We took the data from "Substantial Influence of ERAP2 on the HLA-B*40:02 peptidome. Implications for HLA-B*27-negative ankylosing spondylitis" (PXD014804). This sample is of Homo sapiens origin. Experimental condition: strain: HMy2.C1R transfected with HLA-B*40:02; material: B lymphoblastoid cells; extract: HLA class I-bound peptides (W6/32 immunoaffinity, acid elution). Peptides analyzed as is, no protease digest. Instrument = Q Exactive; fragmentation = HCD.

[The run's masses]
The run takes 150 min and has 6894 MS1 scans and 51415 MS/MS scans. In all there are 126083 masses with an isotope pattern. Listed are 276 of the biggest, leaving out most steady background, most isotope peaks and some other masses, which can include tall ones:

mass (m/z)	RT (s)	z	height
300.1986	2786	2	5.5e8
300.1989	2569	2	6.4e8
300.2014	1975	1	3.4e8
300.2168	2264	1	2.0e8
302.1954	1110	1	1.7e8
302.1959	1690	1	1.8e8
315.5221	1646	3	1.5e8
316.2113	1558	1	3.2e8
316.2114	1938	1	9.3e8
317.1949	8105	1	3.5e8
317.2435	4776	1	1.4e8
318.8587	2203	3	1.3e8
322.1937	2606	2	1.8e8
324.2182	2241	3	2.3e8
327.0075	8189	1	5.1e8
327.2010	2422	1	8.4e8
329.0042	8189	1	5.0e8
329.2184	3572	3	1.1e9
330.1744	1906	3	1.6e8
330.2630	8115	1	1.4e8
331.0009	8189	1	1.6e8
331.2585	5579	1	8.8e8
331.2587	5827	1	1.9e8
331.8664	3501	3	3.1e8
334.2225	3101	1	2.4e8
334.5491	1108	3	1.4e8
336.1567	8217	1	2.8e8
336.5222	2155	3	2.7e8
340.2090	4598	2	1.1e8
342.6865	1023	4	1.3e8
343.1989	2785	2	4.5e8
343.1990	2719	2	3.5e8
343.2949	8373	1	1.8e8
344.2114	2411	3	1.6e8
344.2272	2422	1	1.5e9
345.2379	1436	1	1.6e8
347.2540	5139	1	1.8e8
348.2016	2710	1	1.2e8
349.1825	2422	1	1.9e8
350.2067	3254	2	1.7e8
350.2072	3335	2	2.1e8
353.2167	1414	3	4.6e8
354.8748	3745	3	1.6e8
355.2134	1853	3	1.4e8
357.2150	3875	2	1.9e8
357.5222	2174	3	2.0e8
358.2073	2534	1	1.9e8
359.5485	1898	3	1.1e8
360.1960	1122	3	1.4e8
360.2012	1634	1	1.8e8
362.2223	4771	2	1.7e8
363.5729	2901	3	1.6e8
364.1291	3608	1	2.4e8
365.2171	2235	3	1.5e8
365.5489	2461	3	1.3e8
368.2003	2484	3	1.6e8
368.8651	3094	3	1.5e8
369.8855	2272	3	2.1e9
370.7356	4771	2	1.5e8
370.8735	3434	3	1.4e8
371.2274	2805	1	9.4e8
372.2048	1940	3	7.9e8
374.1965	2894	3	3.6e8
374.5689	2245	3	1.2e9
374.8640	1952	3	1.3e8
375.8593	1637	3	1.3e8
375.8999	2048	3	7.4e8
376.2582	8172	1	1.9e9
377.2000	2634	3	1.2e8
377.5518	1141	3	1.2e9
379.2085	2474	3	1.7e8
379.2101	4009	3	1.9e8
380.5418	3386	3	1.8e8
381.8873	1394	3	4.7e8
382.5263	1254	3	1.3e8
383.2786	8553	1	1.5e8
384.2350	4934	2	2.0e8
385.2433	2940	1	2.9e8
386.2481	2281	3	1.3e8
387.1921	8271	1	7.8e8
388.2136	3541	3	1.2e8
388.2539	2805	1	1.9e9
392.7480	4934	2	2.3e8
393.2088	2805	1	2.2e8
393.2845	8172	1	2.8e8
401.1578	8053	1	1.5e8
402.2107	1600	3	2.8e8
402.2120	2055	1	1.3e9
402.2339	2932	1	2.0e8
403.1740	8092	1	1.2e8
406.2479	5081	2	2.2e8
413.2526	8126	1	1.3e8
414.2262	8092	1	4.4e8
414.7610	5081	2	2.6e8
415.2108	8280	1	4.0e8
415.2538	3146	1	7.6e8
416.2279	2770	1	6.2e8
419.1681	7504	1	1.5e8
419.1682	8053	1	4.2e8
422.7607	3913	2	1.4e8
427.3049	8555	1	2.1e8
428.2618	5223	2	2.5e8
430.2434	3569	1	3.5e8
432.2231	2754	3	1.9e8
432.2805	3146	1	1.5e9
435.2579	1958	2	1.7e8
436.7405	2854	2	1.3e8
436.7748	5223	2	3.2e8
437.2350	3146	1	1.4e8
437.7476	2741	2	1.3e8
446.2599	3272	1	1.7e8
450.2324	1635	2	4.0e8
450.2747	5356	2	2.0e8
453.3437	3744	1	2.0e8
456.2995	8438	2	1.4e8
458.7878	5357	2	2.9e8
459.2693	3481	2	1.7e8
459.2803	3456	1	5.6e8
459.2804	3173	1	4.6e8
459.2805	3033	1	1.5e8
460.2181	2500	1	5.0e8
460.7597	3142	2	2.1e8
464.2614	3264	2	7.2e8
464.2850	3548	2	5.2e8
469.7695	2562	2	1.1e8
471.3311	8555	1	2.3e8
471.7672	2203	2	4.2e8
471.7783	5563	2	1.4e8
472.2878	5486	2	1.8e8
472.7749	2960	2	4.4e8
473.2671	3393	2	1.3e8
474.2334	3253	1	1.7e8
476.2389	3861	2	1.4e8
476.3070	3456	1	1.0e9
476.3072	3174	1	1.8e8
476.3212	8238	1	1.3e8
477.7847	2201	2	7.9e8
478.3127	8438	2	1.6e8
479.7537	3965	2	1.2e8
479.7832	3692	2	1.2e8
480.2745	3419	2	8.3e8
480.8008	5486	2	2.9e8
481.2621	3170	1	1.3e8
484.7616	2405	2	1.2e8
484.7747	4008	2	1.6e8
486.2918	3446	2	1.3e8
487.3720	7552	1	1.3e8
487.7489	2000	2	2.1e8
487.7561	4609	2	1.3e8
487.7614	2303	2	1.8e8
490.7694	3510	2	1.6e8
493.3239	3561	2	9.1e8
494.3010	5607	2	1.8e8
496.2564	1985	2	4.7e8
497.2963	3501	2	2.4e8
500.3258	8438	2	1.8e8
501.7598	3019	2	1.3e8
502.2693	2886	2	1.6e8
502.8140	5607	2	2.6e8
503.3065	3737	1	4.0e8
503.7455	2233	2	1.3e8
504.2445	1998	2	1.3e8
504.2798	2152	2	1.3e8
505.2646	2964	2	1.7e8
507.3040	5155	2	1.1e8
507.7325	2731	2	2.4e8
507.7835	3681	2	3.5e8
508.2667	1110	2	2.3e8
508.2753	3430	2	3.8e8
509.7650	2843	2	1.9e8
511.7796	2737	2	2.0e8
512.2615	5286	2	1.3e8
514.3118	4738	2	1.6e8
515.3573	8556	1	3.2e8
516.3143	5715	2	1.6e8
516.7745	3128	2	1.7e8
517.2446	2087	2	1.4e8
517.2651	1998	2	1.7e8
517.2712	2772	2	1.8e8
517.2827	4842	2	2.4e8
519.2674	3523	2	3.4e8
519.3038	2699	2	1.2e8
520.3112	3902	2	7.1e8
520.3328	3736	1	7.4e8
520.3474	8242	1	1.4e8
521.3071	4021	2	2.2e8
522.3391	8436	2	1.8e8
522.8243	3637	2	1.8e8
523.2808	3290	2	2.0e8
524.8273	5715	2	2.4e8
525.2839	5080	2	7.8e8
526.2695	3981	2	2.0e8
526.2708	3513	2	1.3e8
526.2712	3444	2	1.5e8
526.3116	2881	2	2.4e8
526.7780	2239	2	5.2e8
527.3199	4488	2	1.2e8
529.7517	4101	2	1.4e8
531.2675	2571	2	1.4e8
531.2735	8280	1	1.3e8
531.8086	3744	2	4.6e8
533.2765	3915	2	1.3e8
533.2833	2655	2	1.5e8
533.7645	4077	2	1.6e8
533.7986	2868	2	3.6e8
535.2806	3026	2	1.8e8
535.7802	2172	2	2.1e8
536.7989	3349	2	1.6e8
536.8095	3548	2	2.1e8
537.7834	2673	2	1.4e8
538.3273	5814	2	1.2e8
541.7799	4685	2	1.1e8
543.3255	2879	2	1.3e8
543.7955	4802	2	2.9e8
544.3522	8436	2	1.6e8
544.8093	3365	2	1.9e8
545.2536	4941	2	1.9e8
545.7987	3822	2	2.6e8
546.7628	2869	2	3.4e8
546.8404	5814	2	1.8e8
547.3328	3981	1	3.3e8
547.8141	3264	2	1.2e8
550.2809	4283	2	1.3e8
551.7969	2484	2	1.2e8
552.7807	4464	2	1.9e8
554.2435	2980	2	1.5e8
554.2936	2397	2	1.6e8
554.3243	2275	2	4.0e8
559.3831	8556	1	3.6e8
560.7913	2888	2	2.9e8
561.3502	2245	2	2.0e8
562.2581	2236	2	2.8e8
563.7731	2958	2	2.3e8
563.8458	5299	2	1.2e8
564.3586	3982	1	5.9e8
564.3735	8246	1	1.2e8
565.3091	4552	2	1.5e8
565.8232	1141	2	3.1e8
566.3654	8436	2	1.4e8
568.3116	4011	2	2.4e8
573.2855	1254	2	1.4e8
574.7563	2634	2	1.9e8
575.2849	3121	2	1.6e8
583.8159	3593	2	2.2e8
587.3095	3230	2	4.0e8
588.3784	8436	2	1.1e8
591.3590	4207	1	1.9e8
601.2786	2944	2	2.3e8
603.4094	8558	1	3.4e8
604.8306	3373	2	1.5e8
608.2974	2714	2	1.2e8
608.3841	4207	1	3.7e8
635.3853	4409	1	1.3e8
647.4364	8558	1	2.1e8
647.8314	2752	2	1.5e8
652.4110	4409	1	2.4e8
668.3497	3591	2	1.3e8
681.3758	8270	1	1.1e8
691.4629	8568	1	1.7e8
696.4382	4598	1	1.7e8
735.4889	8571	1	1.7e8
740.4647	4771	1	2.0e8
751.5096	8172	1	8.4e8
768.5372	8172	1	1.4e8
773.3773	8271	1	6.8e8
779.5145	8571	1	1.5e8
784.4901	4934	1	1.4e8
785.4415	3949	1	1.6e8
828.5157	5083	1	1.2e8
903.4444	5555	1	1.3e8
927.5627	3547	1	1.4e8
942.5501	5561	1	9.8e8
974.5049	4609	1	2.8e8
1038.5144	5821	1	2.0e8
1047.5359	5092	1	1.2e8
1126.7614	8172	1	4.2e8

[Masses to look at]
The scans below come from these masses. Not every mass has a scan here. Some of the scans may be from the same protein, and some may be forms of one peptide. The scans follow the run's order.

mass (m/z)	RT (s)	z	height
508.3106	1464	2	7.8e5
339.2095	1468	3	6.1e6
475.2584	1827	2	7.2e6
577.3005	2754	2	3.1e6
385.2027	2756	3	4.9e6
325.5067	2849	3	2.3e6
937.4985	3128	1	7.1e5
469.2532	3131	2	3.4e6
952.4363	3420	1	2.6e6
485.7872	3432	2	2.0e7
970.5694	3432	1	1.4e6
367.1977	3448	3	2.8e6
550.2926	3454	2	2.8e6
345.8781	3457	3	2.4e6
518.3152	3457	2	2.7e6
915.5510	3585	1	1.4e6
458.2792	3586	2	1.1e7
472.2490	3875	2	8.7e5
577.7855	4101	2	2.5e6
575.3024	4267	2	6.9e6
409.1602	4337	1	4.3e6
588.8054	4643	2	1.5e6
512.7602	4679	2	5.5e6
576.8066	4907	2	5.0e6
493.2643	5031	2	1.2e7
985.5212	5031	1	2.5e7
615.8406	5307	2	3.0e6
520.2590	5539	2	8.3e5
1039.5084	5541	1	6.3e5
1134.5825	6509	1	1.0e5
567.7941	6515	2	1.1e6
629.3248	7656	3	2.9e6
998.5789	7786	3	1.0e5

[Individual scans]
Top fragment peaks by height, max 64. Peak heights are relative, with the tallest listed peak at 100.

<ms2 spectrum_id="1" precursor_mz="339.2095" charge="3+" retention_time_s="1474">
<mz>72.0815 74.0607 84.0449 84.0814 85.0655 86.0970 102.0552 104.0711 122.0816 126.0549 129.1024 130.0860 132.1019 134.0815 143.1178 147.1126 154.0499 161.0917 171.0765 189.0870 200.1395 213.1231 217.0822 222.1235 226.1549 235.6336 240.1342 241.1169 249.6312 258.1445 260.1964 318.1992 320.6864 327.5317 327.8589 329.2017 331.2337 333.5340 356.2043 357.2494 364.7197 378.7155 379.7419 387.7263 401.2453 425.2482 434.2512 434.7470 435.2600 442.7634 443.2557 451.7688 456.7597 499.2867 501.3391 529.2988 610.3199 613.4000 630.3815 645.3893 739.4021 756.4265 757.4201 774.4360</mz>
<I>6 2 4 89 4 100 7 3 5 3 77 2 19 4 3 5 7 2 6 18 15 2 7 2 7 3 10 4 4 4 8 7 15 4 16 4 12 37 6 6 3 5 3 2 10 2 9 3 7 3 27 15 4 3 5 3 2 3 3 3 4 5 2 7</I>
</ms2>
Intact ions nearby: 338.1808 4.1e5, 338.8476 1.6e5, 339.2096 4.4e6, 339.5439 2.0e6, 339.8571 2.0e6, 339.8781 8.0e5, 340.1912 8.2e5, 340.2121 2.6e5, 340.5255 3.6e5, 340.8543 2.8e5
Rank 1: KEKEGIAKI (confidence 95%)
Source protein: Lymphocyte antigen 75 (LY75, O60449)
Peak assignments: imm. L/I = 86.0970, imm. K-NH3 = 84.0814, precursor-NH3(3+) = 333.5340, y1 = 132.1019, y3 = 331.2337, b2-H2O = 240.1342, b8-NH3(2+) = 434.2512, y2 = 260.1964, y8-H2O(2+) = 435.2600, imm. E = 102.0552, b7 = 756.4265, b7(2+) = 378.7155, y5 = 501.3391, b4-NH3(2+) = 249.6312, imm. E-H2O = 84.0449, b2 = 258.1445, b7-NH3 = 739.4021, b2-NH3 = 241.1169, b8(2+) = 442.7634, y7(2+) = 379.7419, y6 = 630.3815

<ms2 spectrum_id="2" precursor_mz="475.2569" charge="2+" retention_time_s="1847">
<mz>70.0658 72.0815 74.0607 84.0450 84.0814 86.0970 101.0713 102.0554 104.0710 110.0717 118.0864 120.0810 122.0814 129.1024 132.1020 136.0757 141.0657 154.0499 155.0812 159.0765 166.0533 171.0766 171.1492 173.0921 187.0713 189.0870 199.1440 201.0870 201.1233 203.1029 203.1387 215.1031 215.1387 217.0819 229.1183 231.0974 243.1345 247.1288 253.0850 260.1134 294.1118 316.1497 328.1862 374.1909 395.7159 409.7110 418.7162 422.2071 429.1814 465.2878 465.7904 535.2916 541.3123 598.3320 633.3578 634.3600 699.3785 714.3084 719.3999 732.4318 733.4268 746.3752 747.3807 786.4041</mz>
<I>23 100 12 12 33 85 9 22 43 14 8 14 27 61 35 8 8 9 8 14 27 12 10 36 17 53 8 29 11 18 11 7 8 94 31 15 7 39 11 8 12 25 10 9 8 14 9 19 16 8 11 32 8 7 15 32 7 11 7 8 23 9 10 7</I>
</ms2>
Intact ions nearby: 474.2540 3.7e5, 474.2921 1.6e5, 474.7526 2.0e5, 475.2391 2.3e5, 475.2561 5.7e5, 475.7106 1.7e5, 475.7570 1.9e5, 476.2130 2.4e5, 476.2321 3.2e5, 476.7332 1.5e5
Rank 1: SEVVIKQM(ox) (confidence 99%)
Source protein: eEF1A lysine and N-terminal methyltransferase (METTL13, Q8N6R0)
Peak assignments: imm. V = 72.0815, b2 = 217.0819, imm. L/I = 86.0970, a2 = 189.0870, imm. K-NH3 = 84.0814, y4 = 535.2916, y5 = 634.3600, y1 = 166.0533, b3 = 316.1497, y6 = 733.4268, imm. E = 102.0554, y3 = 422.2071, y2 = 294.1118, imm. E-H2O = 84.0450, int(EVV) = 328.1862, imm. Q = 101.0713

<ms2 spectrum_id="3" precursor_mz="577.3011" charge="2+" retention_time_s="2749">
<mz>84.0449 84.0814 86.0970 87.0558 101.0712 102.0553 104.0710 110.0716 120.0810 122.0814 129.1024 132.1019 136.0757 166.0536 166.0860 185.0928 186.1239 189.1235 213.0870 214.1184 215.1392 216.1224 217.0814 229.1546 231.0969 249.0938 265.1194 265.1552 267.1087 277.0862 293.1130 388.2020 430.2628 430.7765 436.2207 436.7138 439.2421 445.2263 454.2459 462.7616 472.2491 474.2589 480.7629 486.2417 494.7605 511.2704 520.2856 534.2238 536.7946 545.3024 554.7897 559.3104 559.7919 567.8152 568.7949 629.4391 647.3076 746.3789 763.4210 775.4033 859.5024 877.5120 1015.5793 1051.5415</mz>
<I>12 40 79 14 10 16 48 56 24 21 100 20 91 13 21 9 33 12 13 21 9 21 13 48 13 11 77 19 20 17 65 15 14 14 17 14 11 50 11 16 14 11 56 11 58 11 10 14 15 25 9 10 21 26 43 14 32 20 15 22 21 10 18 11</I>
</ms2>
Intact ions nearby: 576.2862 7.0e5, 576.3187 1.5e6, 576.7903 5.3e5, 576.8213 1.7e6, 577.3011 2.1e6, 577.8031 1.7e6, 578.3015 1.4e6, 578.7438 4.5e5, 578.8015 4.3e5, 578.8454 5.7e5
Rank 1: M(ox)EKEIKNVF (confidence 99%)
Source protein: Sentrin-specific protease 1 (SENP1, Q9P0U3)
Peak assignments: imm. L/I = 86.0970, b8(2+) = 494.7605, b7(2+) = 445.2263, imm. K-NH3 = 84.0814, b5 = 647.3076, precursor-CH4SO(2+) = 545.3024, imm. F = 120.0810, b6 = 775.4033, y7-H2O = 859.5024, y1 = 166.0860, y2 = 265.1552, b2 = 277.0862, b7-H2O(2+) = 436.2207, imm. E = 102.0553, b6(2+) = 388.2020, b7-NH3(2+) = 436.7138, b4 = 534.2238, imm. N = 87.0558, b2-CH4SO = 213.0870, imm. E-H2O = 84.0449, a2 = 249.0938, y7 = 877.5120

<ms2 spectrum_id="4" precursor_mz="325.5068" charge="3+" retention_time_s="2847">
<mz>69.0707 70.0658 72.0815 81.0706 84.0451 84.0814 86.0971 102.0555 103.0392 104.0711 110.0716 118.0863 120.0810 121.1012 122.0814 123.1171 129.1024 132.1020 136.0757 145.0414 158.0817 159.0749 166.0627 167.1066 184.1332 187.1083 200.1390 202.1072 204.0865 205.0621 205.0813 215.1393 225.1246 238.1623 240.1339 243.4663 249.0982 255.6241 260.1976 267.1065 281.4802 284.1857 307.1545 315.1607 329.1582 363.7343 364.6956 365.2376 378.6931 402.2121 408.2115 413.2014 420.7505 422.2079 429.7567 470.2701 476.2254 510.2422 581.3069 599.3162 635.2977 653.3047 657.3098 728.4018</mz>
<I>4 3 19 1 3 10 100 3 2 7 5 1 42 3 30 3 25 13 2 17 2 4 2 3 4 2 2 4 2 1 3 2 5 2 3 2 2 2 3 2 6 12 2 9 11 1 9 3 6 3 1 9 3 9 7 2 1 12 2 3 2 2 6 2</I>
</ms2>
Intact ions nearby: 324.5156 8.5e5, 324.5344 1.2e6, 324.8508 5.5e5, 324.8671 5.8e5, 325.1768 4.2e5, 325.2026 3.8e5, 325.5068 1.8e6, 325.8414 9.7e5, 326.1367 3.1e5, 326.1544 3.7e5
Rank 1: SERHFVSL (confidence 95%)
Source protein: Lymphocyte antigen 75 (LY75, O60449)
Peak assignments: imm. L/I = 86.0971, imm. F = 120.0810, imm. V = 72.0815, y1 = 132.1020, b4 = 510.2422, b5(2+) = 329.1582, b7-H2O(2+) = 413.2014, b7(2+) = 422.2079, b5 = 657.3098, b6(2+) = 378.6931, imm. H = 110.0716, imm. E-H2O = 84.0451, imm. E = 102.0555, b4(2+) = 255.6241, int(VS) = 187.1083

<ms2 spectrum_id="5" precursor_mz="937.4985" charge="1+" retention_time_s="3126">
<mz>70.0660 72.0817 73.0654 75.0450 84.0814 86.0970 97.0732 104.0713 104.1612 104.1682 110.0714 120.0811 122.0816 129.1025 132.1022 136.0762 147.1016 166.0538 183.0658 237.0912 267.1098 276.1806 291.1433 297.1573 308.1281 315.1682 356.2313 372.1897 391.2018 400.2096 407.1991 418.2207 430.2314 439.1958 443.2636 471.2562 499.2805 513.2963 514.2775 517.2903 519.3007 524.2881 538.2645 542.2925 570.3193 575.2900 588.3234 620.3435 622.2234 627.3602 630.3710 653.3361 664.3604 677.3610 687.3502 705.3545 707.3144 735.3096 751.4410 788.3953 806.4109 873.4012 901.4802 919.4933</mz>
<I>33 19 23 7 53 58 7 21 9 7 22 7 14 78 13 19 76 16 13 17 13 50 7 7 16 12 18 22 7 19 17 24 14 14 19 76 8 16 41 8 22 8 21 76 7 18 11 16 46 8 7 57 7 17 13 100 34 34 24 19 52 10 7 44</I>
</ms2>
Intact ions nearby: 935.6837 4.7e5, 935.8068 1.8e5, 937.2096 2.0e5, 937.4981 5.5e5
Rank 1: GEKGVAYTL (confidence 99%)
Source protein: ATP-dependent RNA helicase DDX42 (DDX42, Q86XP3)
Peak assignments: b7 = 705.3545, b5 = 471.2562, b6 = 542.2925, imm. L/I = 86.0970, imm. K-NH3 = 84.0814, b8 = 806.4109, precursor-H2O = 919.4933, y7 = 751.4410, b4 = 372.1897, a5 = 443.2636, b8-H2O = 788.3953, imm. Y = 136.0762, imm. V = 72.0817, int(KGVA) = 356.2313, a7 = 677.3610, b7-H2O = 687.3502, y1 = 132.1022, b3 = 315.1682, b6-H2O = 524.2881, int(GVAY) = 391.2018

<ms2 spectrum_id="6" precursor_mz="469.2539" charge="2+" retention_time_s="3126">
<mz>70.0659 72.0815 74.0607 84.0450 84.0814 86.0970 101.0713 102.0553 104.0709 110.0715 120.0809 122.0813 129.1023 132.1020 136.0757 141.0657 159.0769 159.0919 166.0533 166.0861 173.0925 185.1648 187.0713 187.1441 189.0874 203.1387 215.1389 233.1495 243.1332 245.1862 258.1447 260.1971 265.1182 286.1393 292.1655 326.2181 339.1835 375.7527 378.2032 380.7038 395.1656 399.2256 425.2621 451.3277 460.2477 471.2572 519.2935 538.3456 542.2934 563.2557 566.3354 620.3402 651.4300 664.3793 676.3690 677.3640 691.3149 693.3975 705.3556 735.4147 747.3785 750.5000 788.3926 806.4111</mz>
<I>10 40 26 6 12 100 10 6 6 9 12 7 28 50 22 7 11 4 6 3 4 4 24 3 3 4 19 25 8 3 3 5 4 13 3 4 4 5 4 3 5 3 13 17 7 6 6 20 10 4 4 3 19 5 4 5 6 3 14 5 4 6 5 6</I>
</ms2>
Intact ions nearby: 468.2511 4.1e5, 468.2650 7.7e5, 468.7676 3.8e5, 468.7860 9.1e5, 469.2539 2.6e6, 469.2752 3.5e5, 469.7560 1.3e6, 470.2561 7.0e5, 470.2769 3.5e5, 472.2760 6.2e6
The same neutral mass as scan 5, at another charge and at about the same time. The peaks in common include that scan's b5, b6, b7, b8 and y1.
Rank 1: GEKGVAYTL (confidence 99%)
Source protein: ATP-dependent RNA helicase DDX42 (DDX42, Q86XP3)
Peak assignments: imm. L/I = 86.0970, y1 = 132.1020, imm. V = 72.0815, imm. T = 74.0607, y2 = 233.1495, b2 = 187.0713, imm. Y = 136.0757, y2-H2O = 215.1389, b7 = 705.3556, imm. K-NH3 = 84.0814, a2 = 159.0769, b6 = 542.2934, precursor-H2O(2+) = 460.2477, b8 = 806.4111, b5 = 471.2572, imm. E = 102.0553, imm. E-H2O = 84.0450, b8-H2O = 788.3926, a7 = 677.3640, int(YT) = 265.1182, y3-H2O = 378.2032, int(EK) = 258.1447

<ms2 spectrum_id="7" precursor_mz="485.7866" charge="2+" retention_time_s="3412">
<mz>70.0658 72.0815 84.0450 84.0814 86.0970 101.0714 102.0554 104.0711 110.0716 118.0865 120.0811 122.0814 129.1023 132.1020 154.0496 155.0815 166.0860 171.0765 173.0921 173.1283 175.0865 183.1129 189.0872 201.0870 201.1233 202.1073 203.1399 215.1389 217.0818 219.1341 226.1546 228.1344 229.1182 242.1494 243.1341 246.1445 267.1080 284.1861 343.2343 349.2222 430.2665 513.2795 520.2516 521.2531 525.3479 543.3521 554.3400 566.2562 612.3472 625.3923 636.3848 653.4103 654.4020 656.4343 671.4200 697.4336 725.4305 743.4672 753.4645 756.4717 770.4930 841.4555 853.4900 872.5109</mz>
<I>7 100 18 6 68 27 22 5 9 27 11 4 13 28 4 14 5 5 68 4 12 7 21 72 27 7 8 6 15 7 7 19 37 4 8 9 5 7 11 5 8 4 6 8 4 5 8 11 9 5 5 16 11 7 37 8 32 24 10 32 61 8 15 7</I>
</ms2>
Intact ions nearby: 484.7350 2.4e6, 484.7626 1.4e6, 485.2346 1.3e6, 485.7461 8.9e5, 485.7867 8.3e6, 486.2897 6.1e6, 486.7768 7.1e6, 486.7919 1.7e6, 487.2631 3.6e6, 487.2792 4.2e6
Rank 1: AEVGRVLQV (confidence 99%)
Source protein: eEF1A lysine and N-terminal methyltransferase (METTL13, Q8N6R0)
Peak assignments: imm. V = 72.0815, b2 = 201.0870, a2 = 173.0921, imm. L/I = 86.0970, y7 = 770.4930, y2-NH3 = 229.1182, y6 = 671.4200, b7 = 725.4305, y1 = 118.0865, imm. Q = 101.0714, imm. E = 102.0554, y2-H2O = 228.1344, imm. E-H2O = 84.0450, b8 = 853.4900, y7-NH3 = 753.4645, y2 = 246.1445, b6 = 612.3472, a7 = 697.4336, b5 = 513.2795, int(LQ) = 242.1494
Probable co-eluting peptide: VESIISPKV (2+), giving y3 = 343.2343, y4 = 430.2665, y5 = 543.3521, y6 = 656.4343, y7 = 743.4672, y8 = 872.5109

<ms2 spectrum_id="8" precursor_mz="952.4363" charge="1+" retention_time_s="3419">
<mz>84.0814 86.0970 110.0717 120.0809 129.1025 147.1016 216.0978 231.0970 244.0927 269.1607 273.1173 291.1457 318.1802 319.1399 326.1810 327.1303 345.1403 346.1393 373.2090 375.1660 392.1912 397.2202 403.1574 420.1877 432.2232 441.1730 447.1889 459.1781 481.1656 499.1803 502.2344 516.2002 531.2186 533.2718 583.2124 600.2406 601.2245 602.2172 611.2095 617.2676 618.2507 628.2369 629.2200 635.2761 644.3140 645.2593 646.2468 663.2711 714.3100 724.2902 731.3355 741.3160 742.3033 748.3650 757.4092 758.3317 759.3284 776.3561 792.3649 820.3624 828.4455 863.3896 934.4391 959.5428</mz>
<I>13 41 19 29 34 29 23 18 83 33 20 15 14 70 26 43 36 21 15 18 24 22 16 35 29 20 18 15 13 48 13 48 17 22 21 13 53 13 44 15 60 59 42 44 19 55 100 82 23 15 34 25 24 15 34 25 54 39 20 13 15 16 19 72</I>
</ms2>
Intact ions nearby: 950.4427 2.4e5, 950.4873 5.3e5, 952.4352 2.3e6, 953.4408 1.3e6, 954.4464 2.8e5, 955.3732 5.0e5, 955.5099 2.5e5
Rank 1: NETNGFISA (confidence 99%)
Source protein: Mesoderm induction early response protein 3 (MIER3, Q7Z3K6)
Peak assignments: b6-NH3 = 646.2468, b2 = 244.0927, b6 = 663.2711, int(NGF) = 319.1399, b6-H2O = 645.2593, b7-NH3 = 759.3284, b5-NH3 = 499.1803, b5 = 516.2002, a6 = 635.2761, imm. L/I = 86.0970, b7 = 776.3561, b3 = 345.1403, int(TNGF) = 420.1877, int(NGFI) = 432.2232, imm. F = 120.0809, a2 = 216.0978, int(TNG) = 273.1173, b4-H2O = 441.1730, b8 = 863.3896, b4 = 459.1781, a7 = 748.3650, int(GFI) = 318.1802

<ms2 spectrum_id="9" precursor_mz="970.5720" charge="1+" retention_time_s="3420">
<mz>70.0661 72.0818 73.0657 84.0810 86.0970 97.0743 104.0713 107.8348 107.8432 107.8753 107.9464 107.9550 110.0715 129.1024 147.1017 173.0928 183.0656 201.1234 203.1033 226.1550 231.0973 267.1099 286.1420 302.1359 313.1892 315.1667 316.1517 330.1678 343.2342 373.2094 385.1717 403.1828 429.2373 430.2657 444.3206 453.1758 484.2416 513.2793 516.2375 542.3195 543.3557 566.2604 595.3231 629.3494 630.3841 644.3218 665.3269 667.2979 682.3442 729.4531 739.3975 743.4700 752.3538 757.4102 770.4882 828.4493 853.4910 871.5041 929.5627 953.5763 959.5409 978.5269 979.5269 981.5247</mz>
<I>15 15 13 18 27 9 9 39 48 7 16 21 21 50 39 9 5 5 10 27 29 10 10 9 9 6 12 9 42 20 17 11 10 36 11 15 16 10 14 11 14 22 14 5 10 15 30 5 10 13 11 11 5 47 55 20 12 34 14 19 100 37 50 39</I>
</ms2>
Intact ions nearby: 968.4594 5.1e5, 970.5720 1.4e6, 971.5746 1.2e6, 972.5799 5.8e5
Same neutral mass as scan 7, in a different charge state and at about the same time. Shared peaks include that scan's b5, b8 and y7.
Rank 1: AEVGRVLQV (confidence 90%)
Source protein: eEF1A lysine and N-terminal methyltransferase (METTL13, Q8N6R0)
Peak assignments: y7 = 770.4882, imm. L/I = 86.0970, imm. V = 72.0818, b6-NH3 = 595.3231, b8 = 853.4910, b5 = 513.2793, a2 = 173.0928

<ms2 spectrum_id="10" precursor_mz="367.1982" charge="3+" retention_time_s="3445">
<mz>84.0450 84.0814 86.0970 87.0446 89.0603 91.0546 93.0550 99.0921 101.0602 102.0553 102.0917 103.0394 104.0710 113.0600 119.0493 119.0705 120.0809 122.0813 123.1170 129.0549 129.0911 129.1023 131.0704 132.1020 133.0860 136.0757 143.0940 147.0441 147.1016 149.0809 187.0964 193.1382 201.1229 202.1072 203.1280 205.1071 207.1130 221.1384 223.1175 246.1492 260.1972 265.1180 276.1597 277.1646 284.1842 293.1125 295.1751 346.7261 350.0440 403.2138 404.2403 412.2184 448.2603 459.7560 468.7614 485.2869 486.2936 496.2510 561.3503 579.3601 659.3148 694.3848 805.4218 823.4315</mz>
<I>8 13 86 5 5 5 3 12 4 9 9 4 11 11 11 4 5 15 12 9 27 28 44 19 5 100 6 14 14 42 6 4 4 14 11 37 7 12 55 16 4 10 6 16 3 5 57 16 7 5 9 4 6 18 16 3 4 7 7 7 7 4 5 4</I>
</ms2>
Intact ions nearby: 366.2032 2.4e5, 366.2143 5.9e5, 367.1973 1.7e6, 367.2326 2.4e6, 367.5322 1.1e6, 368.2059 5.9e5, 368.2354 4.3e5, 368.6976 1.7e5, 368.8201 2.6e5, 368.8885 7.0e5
Rank 1: YEDLRYKL (confidence 99%)
Source protein: Ubiquitin-conjugating enzyme E2 C (UBE2C, O00762)
Peak assignments: imm. Y = 136.0757, imm. L/I = 86.0970, y1 = 132.1020, y7-H2O(2+) = 459.7560, y7(2+) = 468.7614, y5(2+) = 346.7261, imm. K-NH3 = 84.0814, a2 = 265.1180, y6(2+) = 404.2403, imm. E = 102.0553, imm. E-H2O = 84.0450, y4 = 579.3601, y4-H2O = 561.3503, b5-H2O = 659.3148, b2 = 293.1125, y2 = 260.1972

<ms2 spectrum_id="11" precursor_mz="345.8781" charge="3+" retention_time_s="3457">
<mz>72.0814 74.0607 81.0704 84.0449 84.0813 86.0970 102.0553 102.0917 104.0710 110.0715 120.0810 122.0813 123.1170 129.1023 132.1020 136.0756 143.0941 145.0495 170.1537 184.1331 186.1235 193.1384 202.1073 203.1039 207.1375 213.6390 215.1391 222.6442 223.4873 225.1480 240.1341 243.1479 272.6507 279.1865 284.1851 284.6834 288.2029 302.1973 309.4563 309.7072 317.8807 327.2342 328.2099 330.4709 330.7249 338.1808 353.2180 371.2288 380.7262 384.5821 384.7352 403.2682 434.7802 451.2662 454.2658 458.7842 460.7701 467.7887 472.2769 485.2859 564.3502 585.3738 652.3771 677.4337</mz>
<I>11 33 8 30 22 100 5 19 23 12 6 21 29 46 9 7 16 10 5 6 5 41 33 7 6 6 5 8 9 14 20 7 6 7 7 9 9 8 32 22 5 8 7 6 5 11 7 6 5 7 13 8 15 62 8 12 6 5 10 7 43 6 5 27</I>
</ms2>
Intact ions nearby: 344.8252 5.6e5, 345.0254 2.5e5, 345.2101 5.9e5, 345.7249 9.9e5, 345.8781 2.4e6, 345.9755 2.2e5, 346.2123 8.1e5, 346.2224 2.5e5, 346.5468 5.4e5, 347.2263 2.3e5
Rank 1: TEKILYRL (confidence 99%)
Source protein: NHL repeat-containing protein 3 (NHLRC3, Q5JS37)
Peak assignments: imm. L/I = 86.0970, y3 = 451.2662, y4 = 564.3502, a1 = 74.0607, imm. E-H2O = 84.0449, y5 = 677.4337, imm. K-NH3 = 84.0813, y7-H2O(2+) = 458.7842, b4 = 472.2769, y1 = 132.1020, y2 = 288.2029, y6(2+) = 403.2682, b4-H2O = 454.2658, imm. Y = 136.0756, int(EKI-H2O) = 353.2180, a2 = 203.1039, int(EKI) = 371.2288, y7(2+) = 467.7887, imm. E = 102.0553

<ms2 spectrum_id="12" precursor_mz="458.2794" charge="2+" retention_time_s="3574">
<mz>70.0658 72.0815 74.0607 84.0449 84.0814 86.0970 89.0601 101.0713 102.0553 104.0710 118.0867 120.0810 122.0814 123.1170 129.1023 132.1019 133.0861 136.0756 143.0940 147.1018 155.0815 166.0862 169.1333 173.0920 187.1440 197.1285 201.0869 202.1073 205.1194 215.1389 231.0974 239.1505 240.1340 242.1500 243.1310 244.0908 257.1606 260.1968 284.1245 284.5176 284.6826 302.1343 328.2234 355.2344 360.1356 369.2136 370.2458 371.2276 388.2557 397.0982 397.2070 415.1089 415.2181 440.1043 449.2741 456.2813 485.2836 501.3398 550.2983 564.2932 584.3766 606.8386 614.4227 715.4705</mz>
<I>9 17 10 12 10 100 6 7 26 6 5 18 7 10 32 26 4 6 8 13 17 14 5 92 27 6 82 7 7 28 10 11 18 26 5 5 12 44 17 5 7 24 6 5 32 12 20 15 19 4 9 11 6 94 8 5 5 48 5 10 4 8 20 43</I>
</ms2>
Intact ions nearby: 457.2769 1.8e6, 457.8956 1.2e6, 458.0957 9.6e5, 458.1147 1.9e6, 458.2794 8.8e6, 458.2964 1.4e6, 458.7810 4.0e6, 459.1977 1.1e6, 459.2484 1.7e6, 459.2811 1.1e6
Rank 1: AETIIQKI (confidence 98%)
Source protein: Phosphatidylinositol 3,4,5-trisphosphate 5-phosphatase 1 (INPP5D, Q92835)
Peak assignments: imm. L/I = 86.0970, a2 = 173.0920, b2 = 201.0869, y4 = 501.3398, y2 = 260.1968, y6 = 715.4705, int(TI) = 215.1389, int(TI-CO) = 187.1440, y1 = 132.1019, int(IQ) = 242.1500, imm. E = 102.0553, b3 = 302.1343, y5 = 614.4227, y3-H2O = 370.2458, y3 = 388.2557, b3-H2O = 284.1245, y3-NH3 = 371.2276, imm. E-H2O = 84.0449, int(QK) = 257.1606, int(ET) = 231.0974, imm. T = 74.0607, imm. K-NH3 = 84.0814, b4-H2O = 397.2070, precursor-H2O(2+) = 449.2741, imm. Q = 101.0713, int(TI-H2O) = 197.1285, int(TII) = 328.2234, b4 = 415.2181, int(IIQ) = 355.2344, int(TIIQ) = 456.2813

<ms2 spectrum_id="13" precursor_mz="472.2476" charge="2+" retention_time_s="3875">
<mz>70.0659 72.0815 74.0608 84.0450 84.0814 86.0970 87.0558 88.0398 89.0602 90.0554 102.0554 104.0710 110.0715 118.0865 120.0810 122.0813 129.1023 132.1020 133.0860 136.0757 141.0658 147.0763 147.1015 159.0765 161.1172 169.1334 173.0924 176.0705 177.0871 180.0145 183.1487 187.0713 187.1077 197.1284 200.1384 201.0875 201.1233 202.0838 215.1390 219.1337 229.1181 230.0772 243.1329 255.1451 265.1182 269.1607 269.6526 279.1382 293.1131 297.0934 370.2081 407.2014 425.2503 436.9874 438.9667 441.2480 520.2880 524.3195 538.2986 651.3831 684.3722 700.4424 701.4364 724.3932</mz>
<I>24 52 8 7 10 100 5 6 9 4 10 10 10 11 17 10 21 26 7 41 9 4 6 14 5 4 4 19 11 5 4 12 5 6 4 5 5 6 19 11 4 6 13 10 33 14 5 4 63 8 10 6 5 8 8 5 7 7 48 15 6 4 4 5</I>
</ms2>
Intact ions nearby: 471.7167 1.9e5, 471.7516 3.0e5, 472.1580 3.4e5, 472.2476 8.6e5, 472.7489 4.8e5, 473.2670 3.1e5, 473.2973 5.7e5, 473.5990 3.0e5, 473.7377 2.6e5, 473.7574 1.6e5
Rank 1: YEIPATHL (confidence 99%)
Source protein: F-box/LRR-repeat protein 3 (FBXL3, Q9UKT7)
Peak assignments: imm. L/I = 86.0970, b2 = 293.1131, y5 = 538.2986, imm. Y = 136.0757, a2 = 265.1182, y1 = 132.1020, imm. P = 70.0659, int(EI-CO) = 215.1390, y6 = 651.3831, y2 = 269.1607, int(EI) = 243.1329, imm. E = 102.0554, imm. H = 110.0715, y3 = 370.2081, imm. T = 74.0608, y5-H2O = 520.2880, imm. E-H2O = 84.0450, int(PATH) = 407.2014, y5(2+) = 269.6526, y4 = 441.2480, int(AT) = 173.0924

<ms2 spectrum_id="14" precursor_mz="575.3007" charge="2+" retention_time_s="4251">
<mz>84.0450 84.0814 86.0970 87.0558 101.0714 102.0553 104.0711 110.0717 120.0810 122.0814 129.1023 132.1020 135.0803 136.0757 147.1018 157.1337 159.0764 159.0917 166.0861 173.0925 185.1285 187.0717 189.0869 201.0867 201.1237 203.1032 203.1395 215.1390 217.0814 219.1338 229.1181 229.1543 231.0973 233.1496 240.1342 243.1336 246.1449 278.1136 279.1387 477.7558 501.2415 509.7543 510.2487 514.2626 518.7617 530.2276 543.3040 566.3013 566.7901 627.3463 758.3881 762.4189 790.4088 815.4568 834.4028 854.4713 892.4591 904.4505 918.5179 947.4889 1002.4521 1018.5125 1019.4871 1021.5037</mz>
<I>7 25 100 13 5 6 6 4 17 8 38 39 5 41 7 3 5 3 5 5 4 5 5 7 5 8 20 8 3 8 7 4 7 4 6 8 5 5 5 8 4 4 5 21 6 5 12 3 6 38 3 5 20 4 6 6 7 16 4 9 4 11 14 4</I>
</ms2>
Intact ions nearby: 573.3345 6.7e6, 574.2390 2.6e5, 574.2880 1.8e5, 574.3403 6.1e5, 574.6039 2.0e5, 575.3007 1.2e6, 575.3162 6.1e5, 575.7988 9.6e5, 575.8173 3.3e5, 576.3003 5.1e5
Rank 1: KEGEWKIM(ox)L (confidence 75%); else KEEM(ox)KKNNI (confidence 15%)
The evidence is split between these peptides.
Source protein: Syntaxin-binding protein 3 (STXBP3, O00186), if the peptide is right
Peak assignments, assuming the first: imm. L/I = 86.0970, y1 = 132.1020, imm. K-NH3 = 84.0814, precursor-CH4SO(2+) = 543.3040, b8 = 1018.5125, y2-CH4SO = 215.1390, y7 = 892.4591, imm. E-H2O = 84.0450, imm. E = 102.0553, precursor-NH3(2+) = 566.7901, b2-H2O = 240.1342, y2 = 279.1387, b8-NH3(2+) = 501.2415, b8(2+) = 509.7543, y8 = 1021.5037, precursor-H2O(2+) = 566.3013, b6 = 758.3881, imm. W = 159.0917

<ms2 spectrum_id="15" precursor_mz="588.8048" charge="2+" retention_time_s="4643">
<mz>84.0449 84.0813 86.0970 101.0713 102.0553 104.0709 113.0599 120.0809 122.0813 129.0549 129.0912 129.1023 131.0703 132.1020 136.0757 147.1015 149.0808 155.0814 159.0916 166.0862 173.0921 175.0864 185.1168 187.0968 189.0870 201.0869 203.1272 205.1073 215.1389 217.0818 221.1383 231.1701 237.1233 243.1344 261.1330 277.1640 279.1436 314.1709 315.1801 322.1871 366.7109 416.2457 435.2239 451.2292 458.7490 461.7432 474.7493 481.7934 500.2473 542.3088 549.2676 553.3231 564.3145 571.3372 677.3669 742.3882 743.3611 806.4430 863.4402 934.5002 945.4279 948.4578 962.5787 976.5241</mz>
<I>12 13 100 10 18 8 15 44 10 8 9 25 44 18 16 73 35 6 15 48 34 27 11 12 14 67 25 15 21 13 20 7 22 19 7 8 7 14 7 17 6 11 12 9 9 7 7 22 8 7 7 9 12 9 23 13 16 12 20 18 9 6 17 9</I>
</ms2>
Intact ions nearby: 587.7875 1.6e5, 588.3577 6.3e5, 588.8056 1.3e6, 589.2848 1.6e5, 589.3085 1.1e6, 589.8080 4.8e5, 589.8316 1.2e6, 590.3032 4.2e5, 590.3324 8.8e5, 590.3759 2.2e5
Rank 1: AELWKNPTAF (confidence 99%)
Source protein: Ubiquitin-conjugating enzyme E2 C (UBE2C, O00762)
Peak assignments: imm. L/I = 86.0970, b2 = 201.0869, y1 = 166.0862, imm. F = 120.0809, a2 = 173.0921, y6 = 677.3669, y2 = 237.1233, y7 = 863.4402, imm. E = 102.0553, imm. W = 159.0916, b3 = 314.1709, b6 = 742.3882, imm. K-NH3 = 84.0813, y4 = 435.2239, imm. E-H2O = 84.0449, y8 = 976.5241, b4 = 500.2473, b8-H2O(2+) = 461.7432, int(LWKN) = 542.3088, y5 = 549.2676

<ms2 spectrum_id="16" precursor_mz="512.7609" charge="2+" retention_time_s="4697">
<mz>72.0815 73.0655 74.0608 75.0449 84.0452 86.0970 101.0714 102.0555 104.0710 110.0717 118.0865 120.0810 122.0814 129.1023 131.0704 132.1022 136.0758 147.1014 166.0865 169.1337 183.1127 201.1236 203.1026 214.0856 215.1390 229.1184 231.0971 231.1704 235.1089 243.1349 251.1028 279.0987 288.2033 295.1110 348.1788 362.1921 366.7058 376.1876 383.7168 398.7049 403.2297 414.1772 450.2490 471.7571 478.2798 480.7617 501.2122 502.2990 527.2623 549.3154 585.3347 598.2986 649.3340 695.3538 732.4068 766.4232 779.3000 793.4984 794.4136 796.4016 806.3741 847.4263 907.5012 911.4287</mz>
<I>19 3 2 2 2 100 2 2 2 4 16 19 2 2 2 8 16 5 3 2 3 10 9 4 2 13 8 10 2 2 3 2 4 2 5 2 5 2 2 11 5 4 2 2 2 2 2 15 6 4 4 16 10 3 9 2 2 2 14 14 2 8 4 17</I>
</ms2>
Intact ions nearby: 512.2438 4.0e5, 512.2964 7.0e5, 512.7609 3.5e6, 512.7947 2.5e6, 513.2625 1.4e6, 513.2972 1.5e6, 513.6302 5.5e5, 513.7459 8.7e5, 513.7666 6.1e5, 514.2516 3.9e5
Rank 1: IDFM(ox)VDRL (confidence 99%)
Source protein: Maspardin (SPG21, Q9NZD8)
Peak assignments: imm. L/I = 86.0970, imm. F = 120.0810, imm. V = 72.0815, y7 = 911.4287, y4 = 502.2990, y6 = 796.4016, b2 = 229.1184, y6(2+) = 398.7049, y5 = 649.3340, a2 = 201.1236, y6-CH4SO = 732.4068, y7-CH4SO = 847.4263, y1 = 132.1022, y6-CH4SO(2+) = 366.7058, y3 = 403.2297, y2 = 288.2033, y5-CH4SO = 585.3347, int(FM(ox)) = 295.1110, b3 = 376.1876, precursor-CH4SO(2+) = 480.7617
Probable co-eluting peptide: FEHLAPVLV (2+), giving y1 = 118.0865, y2 = 231.1704, b3 = 414.1772, b4 = 527.2623, b5 = 598.2986, b6 = 695.3538, b8 = 907.5012

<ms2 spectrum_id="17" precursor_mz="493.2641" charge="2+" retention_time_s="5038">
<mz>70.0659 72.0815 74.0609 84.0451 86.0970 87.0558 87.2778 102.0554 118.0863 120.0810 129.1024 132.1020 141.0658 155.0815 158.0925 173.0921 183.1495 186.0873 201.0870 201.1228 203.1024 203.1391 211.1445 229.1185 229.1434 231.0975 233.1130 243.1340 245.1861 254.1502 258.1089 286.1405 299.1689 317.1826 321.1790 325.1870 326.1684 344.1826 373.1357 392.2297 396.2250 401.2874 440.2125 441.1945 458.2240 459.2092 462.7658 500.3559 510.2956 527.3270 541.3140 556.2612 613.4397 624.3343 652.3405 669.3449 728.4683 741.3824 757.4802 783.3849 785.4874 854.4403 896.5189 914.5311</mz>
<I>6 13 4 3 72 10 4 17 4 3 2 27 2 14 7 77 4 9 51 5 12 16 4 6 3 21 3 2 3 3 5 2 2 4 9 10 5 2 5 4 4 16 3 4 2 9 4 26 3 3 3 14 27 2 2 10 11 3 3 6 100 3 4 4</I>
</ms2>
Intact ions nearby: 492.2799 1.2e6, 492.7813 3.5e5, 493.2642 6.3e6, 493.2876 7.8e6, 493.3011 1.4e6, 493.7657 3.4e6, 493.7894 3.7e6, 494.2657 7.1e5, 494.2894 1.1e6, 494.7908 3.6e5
Rank 1: TEIDPINAL (confidence 99%)
Source protein: Adenosylhomocysteinase (AHCY, P23526)
Peak assignments: imm. L/I = 86.0970, y1 = 132.1020, b2 = 231.0975, imm. E = 102.0554, y2 = 203.1391, b5 = 556.2612, a2 = 203.1024, imm. N = 87.0558, int(PIN) = 325.1870, b6 = 669.3449, b4 = 459.2092, imm. P = 70.0659, b7 = 783.3849, b3-H2O = 326.1684, int(PINA) = 396.2250, b4-H2O = 441.1945, a1 = 74.0609, y3 = 317.1826, int(DPIN) = 440.2125, imm. E-H2O = 84.0451, y5-NH3 = 510.2956, y6-H2O = 624.3343, y3-H2O = 299.1689, b3 = 344.1826
Probable co-eluting peptide: AEGDLVRLL (2+), giving b2 = 201.0870, y2 = 245.1861, b3 = 258.1089, b4 = 373.1357, y3 = 401.2874, y4 = 500.3559, y5 = 613.4397, y6 = 728.4683, y7 = 785.4874, y8 = 914.5311

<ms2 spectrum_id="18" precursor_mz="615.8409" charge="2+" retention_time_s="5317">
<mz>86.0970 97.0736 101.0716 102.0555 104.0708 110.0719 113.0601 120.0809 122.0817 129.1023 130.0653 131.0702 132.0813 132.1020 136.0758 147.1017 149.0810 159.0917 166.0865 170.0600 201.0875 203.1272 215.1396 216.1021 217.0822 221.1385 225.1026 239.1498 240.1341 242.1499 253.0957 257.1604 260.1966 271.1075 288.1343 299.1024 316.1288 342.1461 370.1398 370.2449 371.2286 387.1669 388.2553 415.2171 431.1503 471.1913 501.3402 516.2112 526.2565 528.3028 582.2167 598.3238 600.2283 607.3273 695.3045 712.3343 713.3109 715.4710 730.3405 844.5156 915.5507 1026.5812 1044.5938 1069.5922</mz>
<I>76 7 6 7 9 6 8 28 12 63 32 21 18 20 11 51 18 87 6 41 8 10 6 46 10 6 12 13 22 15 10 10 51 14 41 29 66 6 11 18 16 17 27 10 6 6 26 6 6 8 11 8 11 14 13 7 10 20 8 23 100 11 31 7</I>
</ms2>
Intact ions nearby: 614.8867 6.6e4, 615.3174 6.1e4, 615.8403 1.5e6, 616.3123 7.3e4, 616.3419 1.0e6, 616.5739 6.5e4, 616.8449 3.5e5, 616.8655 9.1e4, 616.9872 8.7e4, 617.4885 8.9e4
Against scan 12, this peptide measures about 315.12 Da heavier. Shared peaks include that scan's y1, y2, y3, y4 and y6. Moved by the same mass: scan 12's b2 to 516.2112 (b4 here), b4 to 730.3405 (b6 here).
Rank 1: WEAETIIQKI (confidence 99%)
Source protein: Phosphatidylinositol 3,4,5-trisphosphate 5-phosphatase 1 (INPP5D, Q92835)
Peak assignments: y8 = 915.5507, imm. W = 159.0917, imm. L/I = 86.0970, b2 = 316.1288, y2 = 260.1966, a2 = 288.1343, y9 = 1044.5938, y3 = 388.2553, y4 = 501.3402, y7 = 844.5156, y1 = 132.1020, y6 = 715.4710, y3-H2O = 370.2449, b3 = 387.1669, y3-NH3 = 371.2286, int(IQ) = 242.1499, precursor-NH3(2+) = 607.3273, y9-H2O = 1026.5812, int(QK) = 257.1604, int(AETI) = 415.2171, b6 = 730.3405, int(EA) = 201.0875, imm. E = 102.0555, b6-H2O = 712.3343, int(TI) = 215.1396, imm. Q = 101.0716, b4 = 516.2112

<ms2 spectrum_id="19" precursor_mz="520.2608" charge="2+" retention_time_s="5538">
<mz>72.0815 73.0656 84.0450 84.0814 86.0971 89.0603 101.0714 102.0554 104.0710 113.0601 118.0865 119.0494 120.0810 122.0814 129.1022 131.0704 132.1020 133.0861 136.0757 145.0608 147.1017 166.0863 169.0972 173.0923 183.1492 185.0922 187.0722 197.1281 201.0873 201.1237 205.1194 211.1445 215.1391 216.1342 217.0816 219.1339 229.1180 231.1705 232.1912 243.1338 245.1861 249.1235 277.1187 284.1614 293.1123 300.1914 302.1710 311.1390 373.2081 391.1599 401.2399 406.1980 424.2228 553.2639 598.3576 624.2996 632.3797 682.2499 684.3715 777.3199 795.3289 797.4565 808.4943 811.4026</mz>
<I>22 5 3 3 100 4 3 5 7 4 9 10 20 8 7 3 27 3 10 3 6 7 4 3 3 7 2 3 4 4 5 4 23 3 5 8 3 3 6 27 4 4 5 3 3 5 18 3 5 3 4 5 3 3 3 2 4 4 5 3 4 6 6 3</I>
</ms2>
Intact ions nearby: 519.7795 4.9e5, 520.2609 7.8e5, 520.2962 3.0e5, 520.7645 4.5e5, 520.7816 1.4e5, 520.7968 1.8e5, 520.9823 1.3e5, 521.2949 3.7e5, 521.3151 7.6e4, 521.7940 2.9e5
Rank 1: FENPLYGSL (confidence 90%)
Source protein: Phosphatidylinositol 3,4,5-trisphosphate 5-phosphatase 1 (INPP5D, Q92835)
Peak assignments: imm. L/I = 86.0971, y1 = 132.1020, imm. F = 120.0810, imm. Y = 136.0757, y2 = 219.1339, b2 = 277.1187, imm. E = 102.0554, y2-H2O = 201.1237, a2 = 249.1235, imm. E-H2O = 84.0450, b3 = 391.1599

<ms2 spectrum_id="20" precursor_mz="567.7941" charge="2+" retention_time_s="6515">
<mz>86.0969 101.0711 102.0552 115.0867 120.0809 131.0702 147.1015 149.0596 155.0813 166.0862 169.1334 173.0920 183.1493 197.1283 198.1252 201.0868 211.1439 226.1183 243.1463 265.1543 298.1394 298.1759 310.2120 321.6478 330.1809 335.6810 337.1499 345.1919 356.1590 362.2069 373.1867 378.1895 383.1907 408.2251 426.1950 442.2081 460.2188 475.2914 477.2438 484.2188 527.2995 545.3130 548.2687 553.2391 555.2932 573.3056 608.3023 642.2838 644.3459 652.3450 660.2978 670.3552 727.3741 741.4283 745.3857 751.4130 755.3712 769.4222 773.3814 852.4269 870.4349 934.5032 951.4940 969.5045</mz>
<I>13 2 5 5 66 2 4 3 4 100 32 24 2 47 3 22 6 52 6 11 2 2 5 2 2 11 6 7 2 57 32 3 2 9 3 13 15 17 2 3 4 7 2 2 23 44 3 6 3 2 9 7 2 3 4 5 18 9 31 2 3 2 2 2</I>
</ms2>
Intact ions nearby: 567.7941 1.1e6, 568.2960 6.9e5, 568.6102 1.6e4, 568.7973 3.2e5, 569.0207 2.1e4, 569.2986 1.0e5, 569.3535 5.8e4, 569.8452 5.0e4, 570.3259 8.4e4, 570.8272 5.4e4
Rank 1: AEPQFSLPVF (confidence 99%)
Source protein: eEF1A lysine and N-terminal methyltransferase (METTL13, Q8N6R0)
Peak assignments: y1 = 166.0862, imm. F = 120.0809, y3 = 362.2069, int(PQ) = 226.1183, int(PV) = 197.1283, int(PQFSL) = 573.3056, int(PQF) = 373.1867, int(PV-CO) = 169.1334, b7 = 773.3814, a2 = 173.0920, b2 = 201.0868, b7-H2O = 755.3712, y4 = 475.2914, int(PQFS) = 460.2188, imm. L/I = 86.0969, y2 = 265.1543, b6 = 660.2978, int(PQFSLP) = 670.3552, b6-H2O = 642.2838, int(LP) = 211.1439, imm. E = 102.0552, int(LPV) = 310.2120, a7 = 745.3857, b4 = 426.1950, int(PQ-CO) = 198.1252, b8 = 870.4349, b9 = 969.5045, int(LP-CO) = 183.1493, y8 = 934.5032, b3 = 298.1394, imm. Q = 101.0711, b9-H2O = 951.4940, b8-H2O = 852.4269, int(SLP) = 298.1759

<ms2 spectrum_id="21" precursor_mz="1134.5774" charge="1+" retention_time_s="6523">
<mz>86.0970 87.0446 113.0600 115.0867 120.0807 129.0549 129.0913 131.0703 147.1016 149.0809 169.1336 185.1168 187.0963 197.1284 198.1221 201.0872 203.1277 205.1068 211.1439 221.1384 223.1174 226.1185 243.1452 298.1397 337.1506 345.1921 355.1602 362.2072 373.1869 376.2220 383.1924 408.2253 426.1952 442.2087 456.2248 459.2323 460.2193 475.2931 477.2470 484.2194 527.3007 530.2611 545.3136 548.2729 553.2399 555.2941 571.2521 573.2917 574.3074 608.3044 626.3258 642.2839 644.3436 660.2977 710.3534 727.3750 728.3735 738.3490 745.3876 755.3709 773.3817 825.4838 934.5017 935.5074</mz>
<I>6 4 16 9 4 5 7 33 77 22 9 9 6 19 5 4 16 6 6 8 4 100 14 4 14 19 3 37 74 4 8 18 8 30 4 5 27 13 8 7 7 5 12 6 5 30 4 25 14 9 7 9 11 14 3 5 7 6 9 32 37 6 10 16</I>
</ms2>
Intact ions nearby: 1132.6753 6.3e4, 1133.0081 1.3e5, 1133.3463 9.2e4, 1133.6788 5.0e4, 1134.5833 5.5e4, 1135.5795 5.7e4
Same neutral mass as scan 20, at another charge and at about the same time. Shared peaks include scan 20's b2, b3, b4, b6, b7, y3, y4 and y8.
Rank 1: AEPQFSLPVF (confidence 90%)
Source protein: eEF1A lysine and N-terminal methyltransferase (METTL13, Q8N6R0)
Peak assignments: b7 = 773.3817, y3 = 362.2072, b7-H2O = 755.3709, b6 = 660.2977, y4 = 475.2931, y8 = 934.5017, a7 = 745.3876, b6-H2O = 642.2839, b4 = 426.1952, imm. L/I = 86.0970, b2 = 201.0872, b3 = 298.1397, imm. F = 120.0807

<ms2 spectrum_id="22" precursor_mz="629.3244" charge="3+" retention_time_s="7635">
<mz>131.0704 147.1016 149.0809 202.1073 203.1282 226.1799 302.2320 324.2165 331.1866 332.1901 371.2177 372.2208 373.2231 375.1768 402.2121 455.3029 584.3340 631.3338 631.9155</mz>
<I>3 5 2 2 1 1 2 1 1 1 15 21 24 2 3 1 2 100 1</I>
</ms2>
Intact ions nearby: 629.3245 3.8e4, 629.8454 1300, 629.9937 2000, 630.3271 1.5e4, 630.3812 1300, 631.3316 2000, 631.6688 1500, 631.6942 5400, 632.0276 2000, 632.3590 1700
Rank 1: unknown

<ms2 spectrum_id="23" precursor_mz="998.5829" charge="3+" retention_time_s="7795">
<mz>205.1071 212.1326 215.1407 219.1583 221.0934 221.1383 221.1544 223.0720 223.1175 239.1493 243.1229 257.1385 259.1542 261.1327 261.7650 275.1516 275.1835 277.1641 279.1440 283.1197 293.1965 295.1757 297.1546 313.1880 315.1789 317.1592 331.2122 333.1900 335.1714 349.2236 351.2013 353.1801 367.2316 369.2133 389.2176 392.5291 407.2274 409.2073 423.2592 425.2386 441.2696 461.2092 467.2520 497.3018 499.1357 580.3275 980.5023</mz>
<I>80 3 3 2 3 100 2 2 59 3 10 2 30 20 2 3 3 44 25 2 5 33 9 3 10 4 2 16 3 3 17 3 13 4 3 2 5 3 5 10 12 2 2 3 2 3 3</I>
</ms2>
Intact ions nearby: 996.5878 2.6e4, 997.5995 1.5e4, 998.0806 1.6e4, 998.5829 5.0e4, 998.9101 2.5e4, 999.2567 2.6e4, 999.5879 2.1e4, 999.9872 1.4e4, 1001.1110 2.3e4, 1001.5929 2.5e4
Rank 1: no peptide assigned

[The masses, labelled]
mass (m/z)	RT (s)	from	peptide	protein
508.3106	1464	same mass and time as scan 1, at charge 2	KEKEGIAKI	LY75
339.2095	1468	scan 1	KEKEGIAKI	LY75
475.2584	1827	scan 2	SEVVIKQM(ox)	METTL13
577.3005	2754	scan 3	M(ox)EKEIKNVF	SENP1
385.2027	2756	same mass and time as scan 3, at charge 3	M(ox)EKEIKNVF	SENP1
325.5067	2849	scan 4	SERHFVSL	LY75
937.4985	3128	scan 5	GEKGVAYTL	DDX42
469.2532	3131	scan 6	GEKGVAYTL	DDX42
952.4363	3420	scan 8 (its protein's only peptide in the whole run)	NETNGFISA	MIER3 (rests on one peptide)
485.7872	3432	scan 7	AEVGRVLQV	METTL13
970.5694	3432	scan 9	AEVGRVLQV	METTL13
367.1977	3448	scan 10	YEDLRYKL	UBE2C
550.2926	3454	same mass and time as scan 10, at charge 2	YEDLRYKL	UBE2C
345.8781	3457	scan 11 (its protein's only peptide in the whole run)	TEKILYRL	NHLRC3 (rests on one peptide)
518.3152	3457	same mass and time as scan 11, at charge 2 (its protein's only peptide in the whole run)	TEKILYRL	NHLRC3 (rests on one peptide)
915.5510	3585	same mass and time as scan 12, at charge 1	AETIIQKI	INPP5D
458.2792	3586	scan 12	AETIIQKI	INPP5D
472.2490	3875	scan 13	YEIPATHL	FBXL3
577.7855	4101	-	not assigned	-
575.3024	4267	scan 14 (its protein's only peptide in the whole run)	KEGEWKIM(ox)L (uncertain)	STXBP3, if the peptide is right (rests on one peptide)
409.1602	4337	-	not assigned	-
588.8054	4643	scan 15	AELWKNPTAF	UBE2C
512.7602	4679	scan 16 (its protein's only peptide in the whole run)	IDFM(ox)VDRL	SPG21 (rests on one peptide)
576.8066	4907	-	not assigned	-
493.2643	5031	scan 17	TEIDPINAL	AHCY
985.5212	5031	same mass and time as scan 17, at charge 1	TEIDPINAL	AHCY
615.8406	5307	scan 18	WEAETIIQKI	INPP5D
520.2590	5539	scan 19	FENPLYGSL	INPP5D
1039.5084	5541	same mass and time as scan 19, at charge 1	FENPLYGSL	INPP5D
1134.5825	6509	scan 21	AEPQFSLPVF	METTL13
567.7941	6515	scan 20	AEPQFSLPVF	METTL13
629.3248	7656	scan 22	not assigned	-
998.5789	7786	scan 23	not assigned	-

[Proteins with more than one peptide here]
- Scans 1 and 4: 2 peptides of Lymphocyte antigen 75 (LY75, O60449). These scans cover residues 267-275 and 1081-1088 of its 1722 residues.
- Scans 2, 7, 9, 20 and 21: 3 peptides of eEF1A lysine and N-terminal methyltransferase (METTL13, Q8N6R0). These scans cover residues 80-87, 144-152 and 196-205 of its 699 residues.
- Scans 10 and 15: 2 peptides of Ubiquitin-conjugating enzyme E2 C (UBE2C, O00762). These scans cover residues 74-81 and 153-162 of its 179 residues.
- Scans 12, 18 and 19: 3 peptides of Phosphatidylinositol 3,4,5-trisphosphate 5-phosphatase 1 (INPP5D, Q92835). These scans cover residues 597-606 and 1017-1025 of its 1189 residues.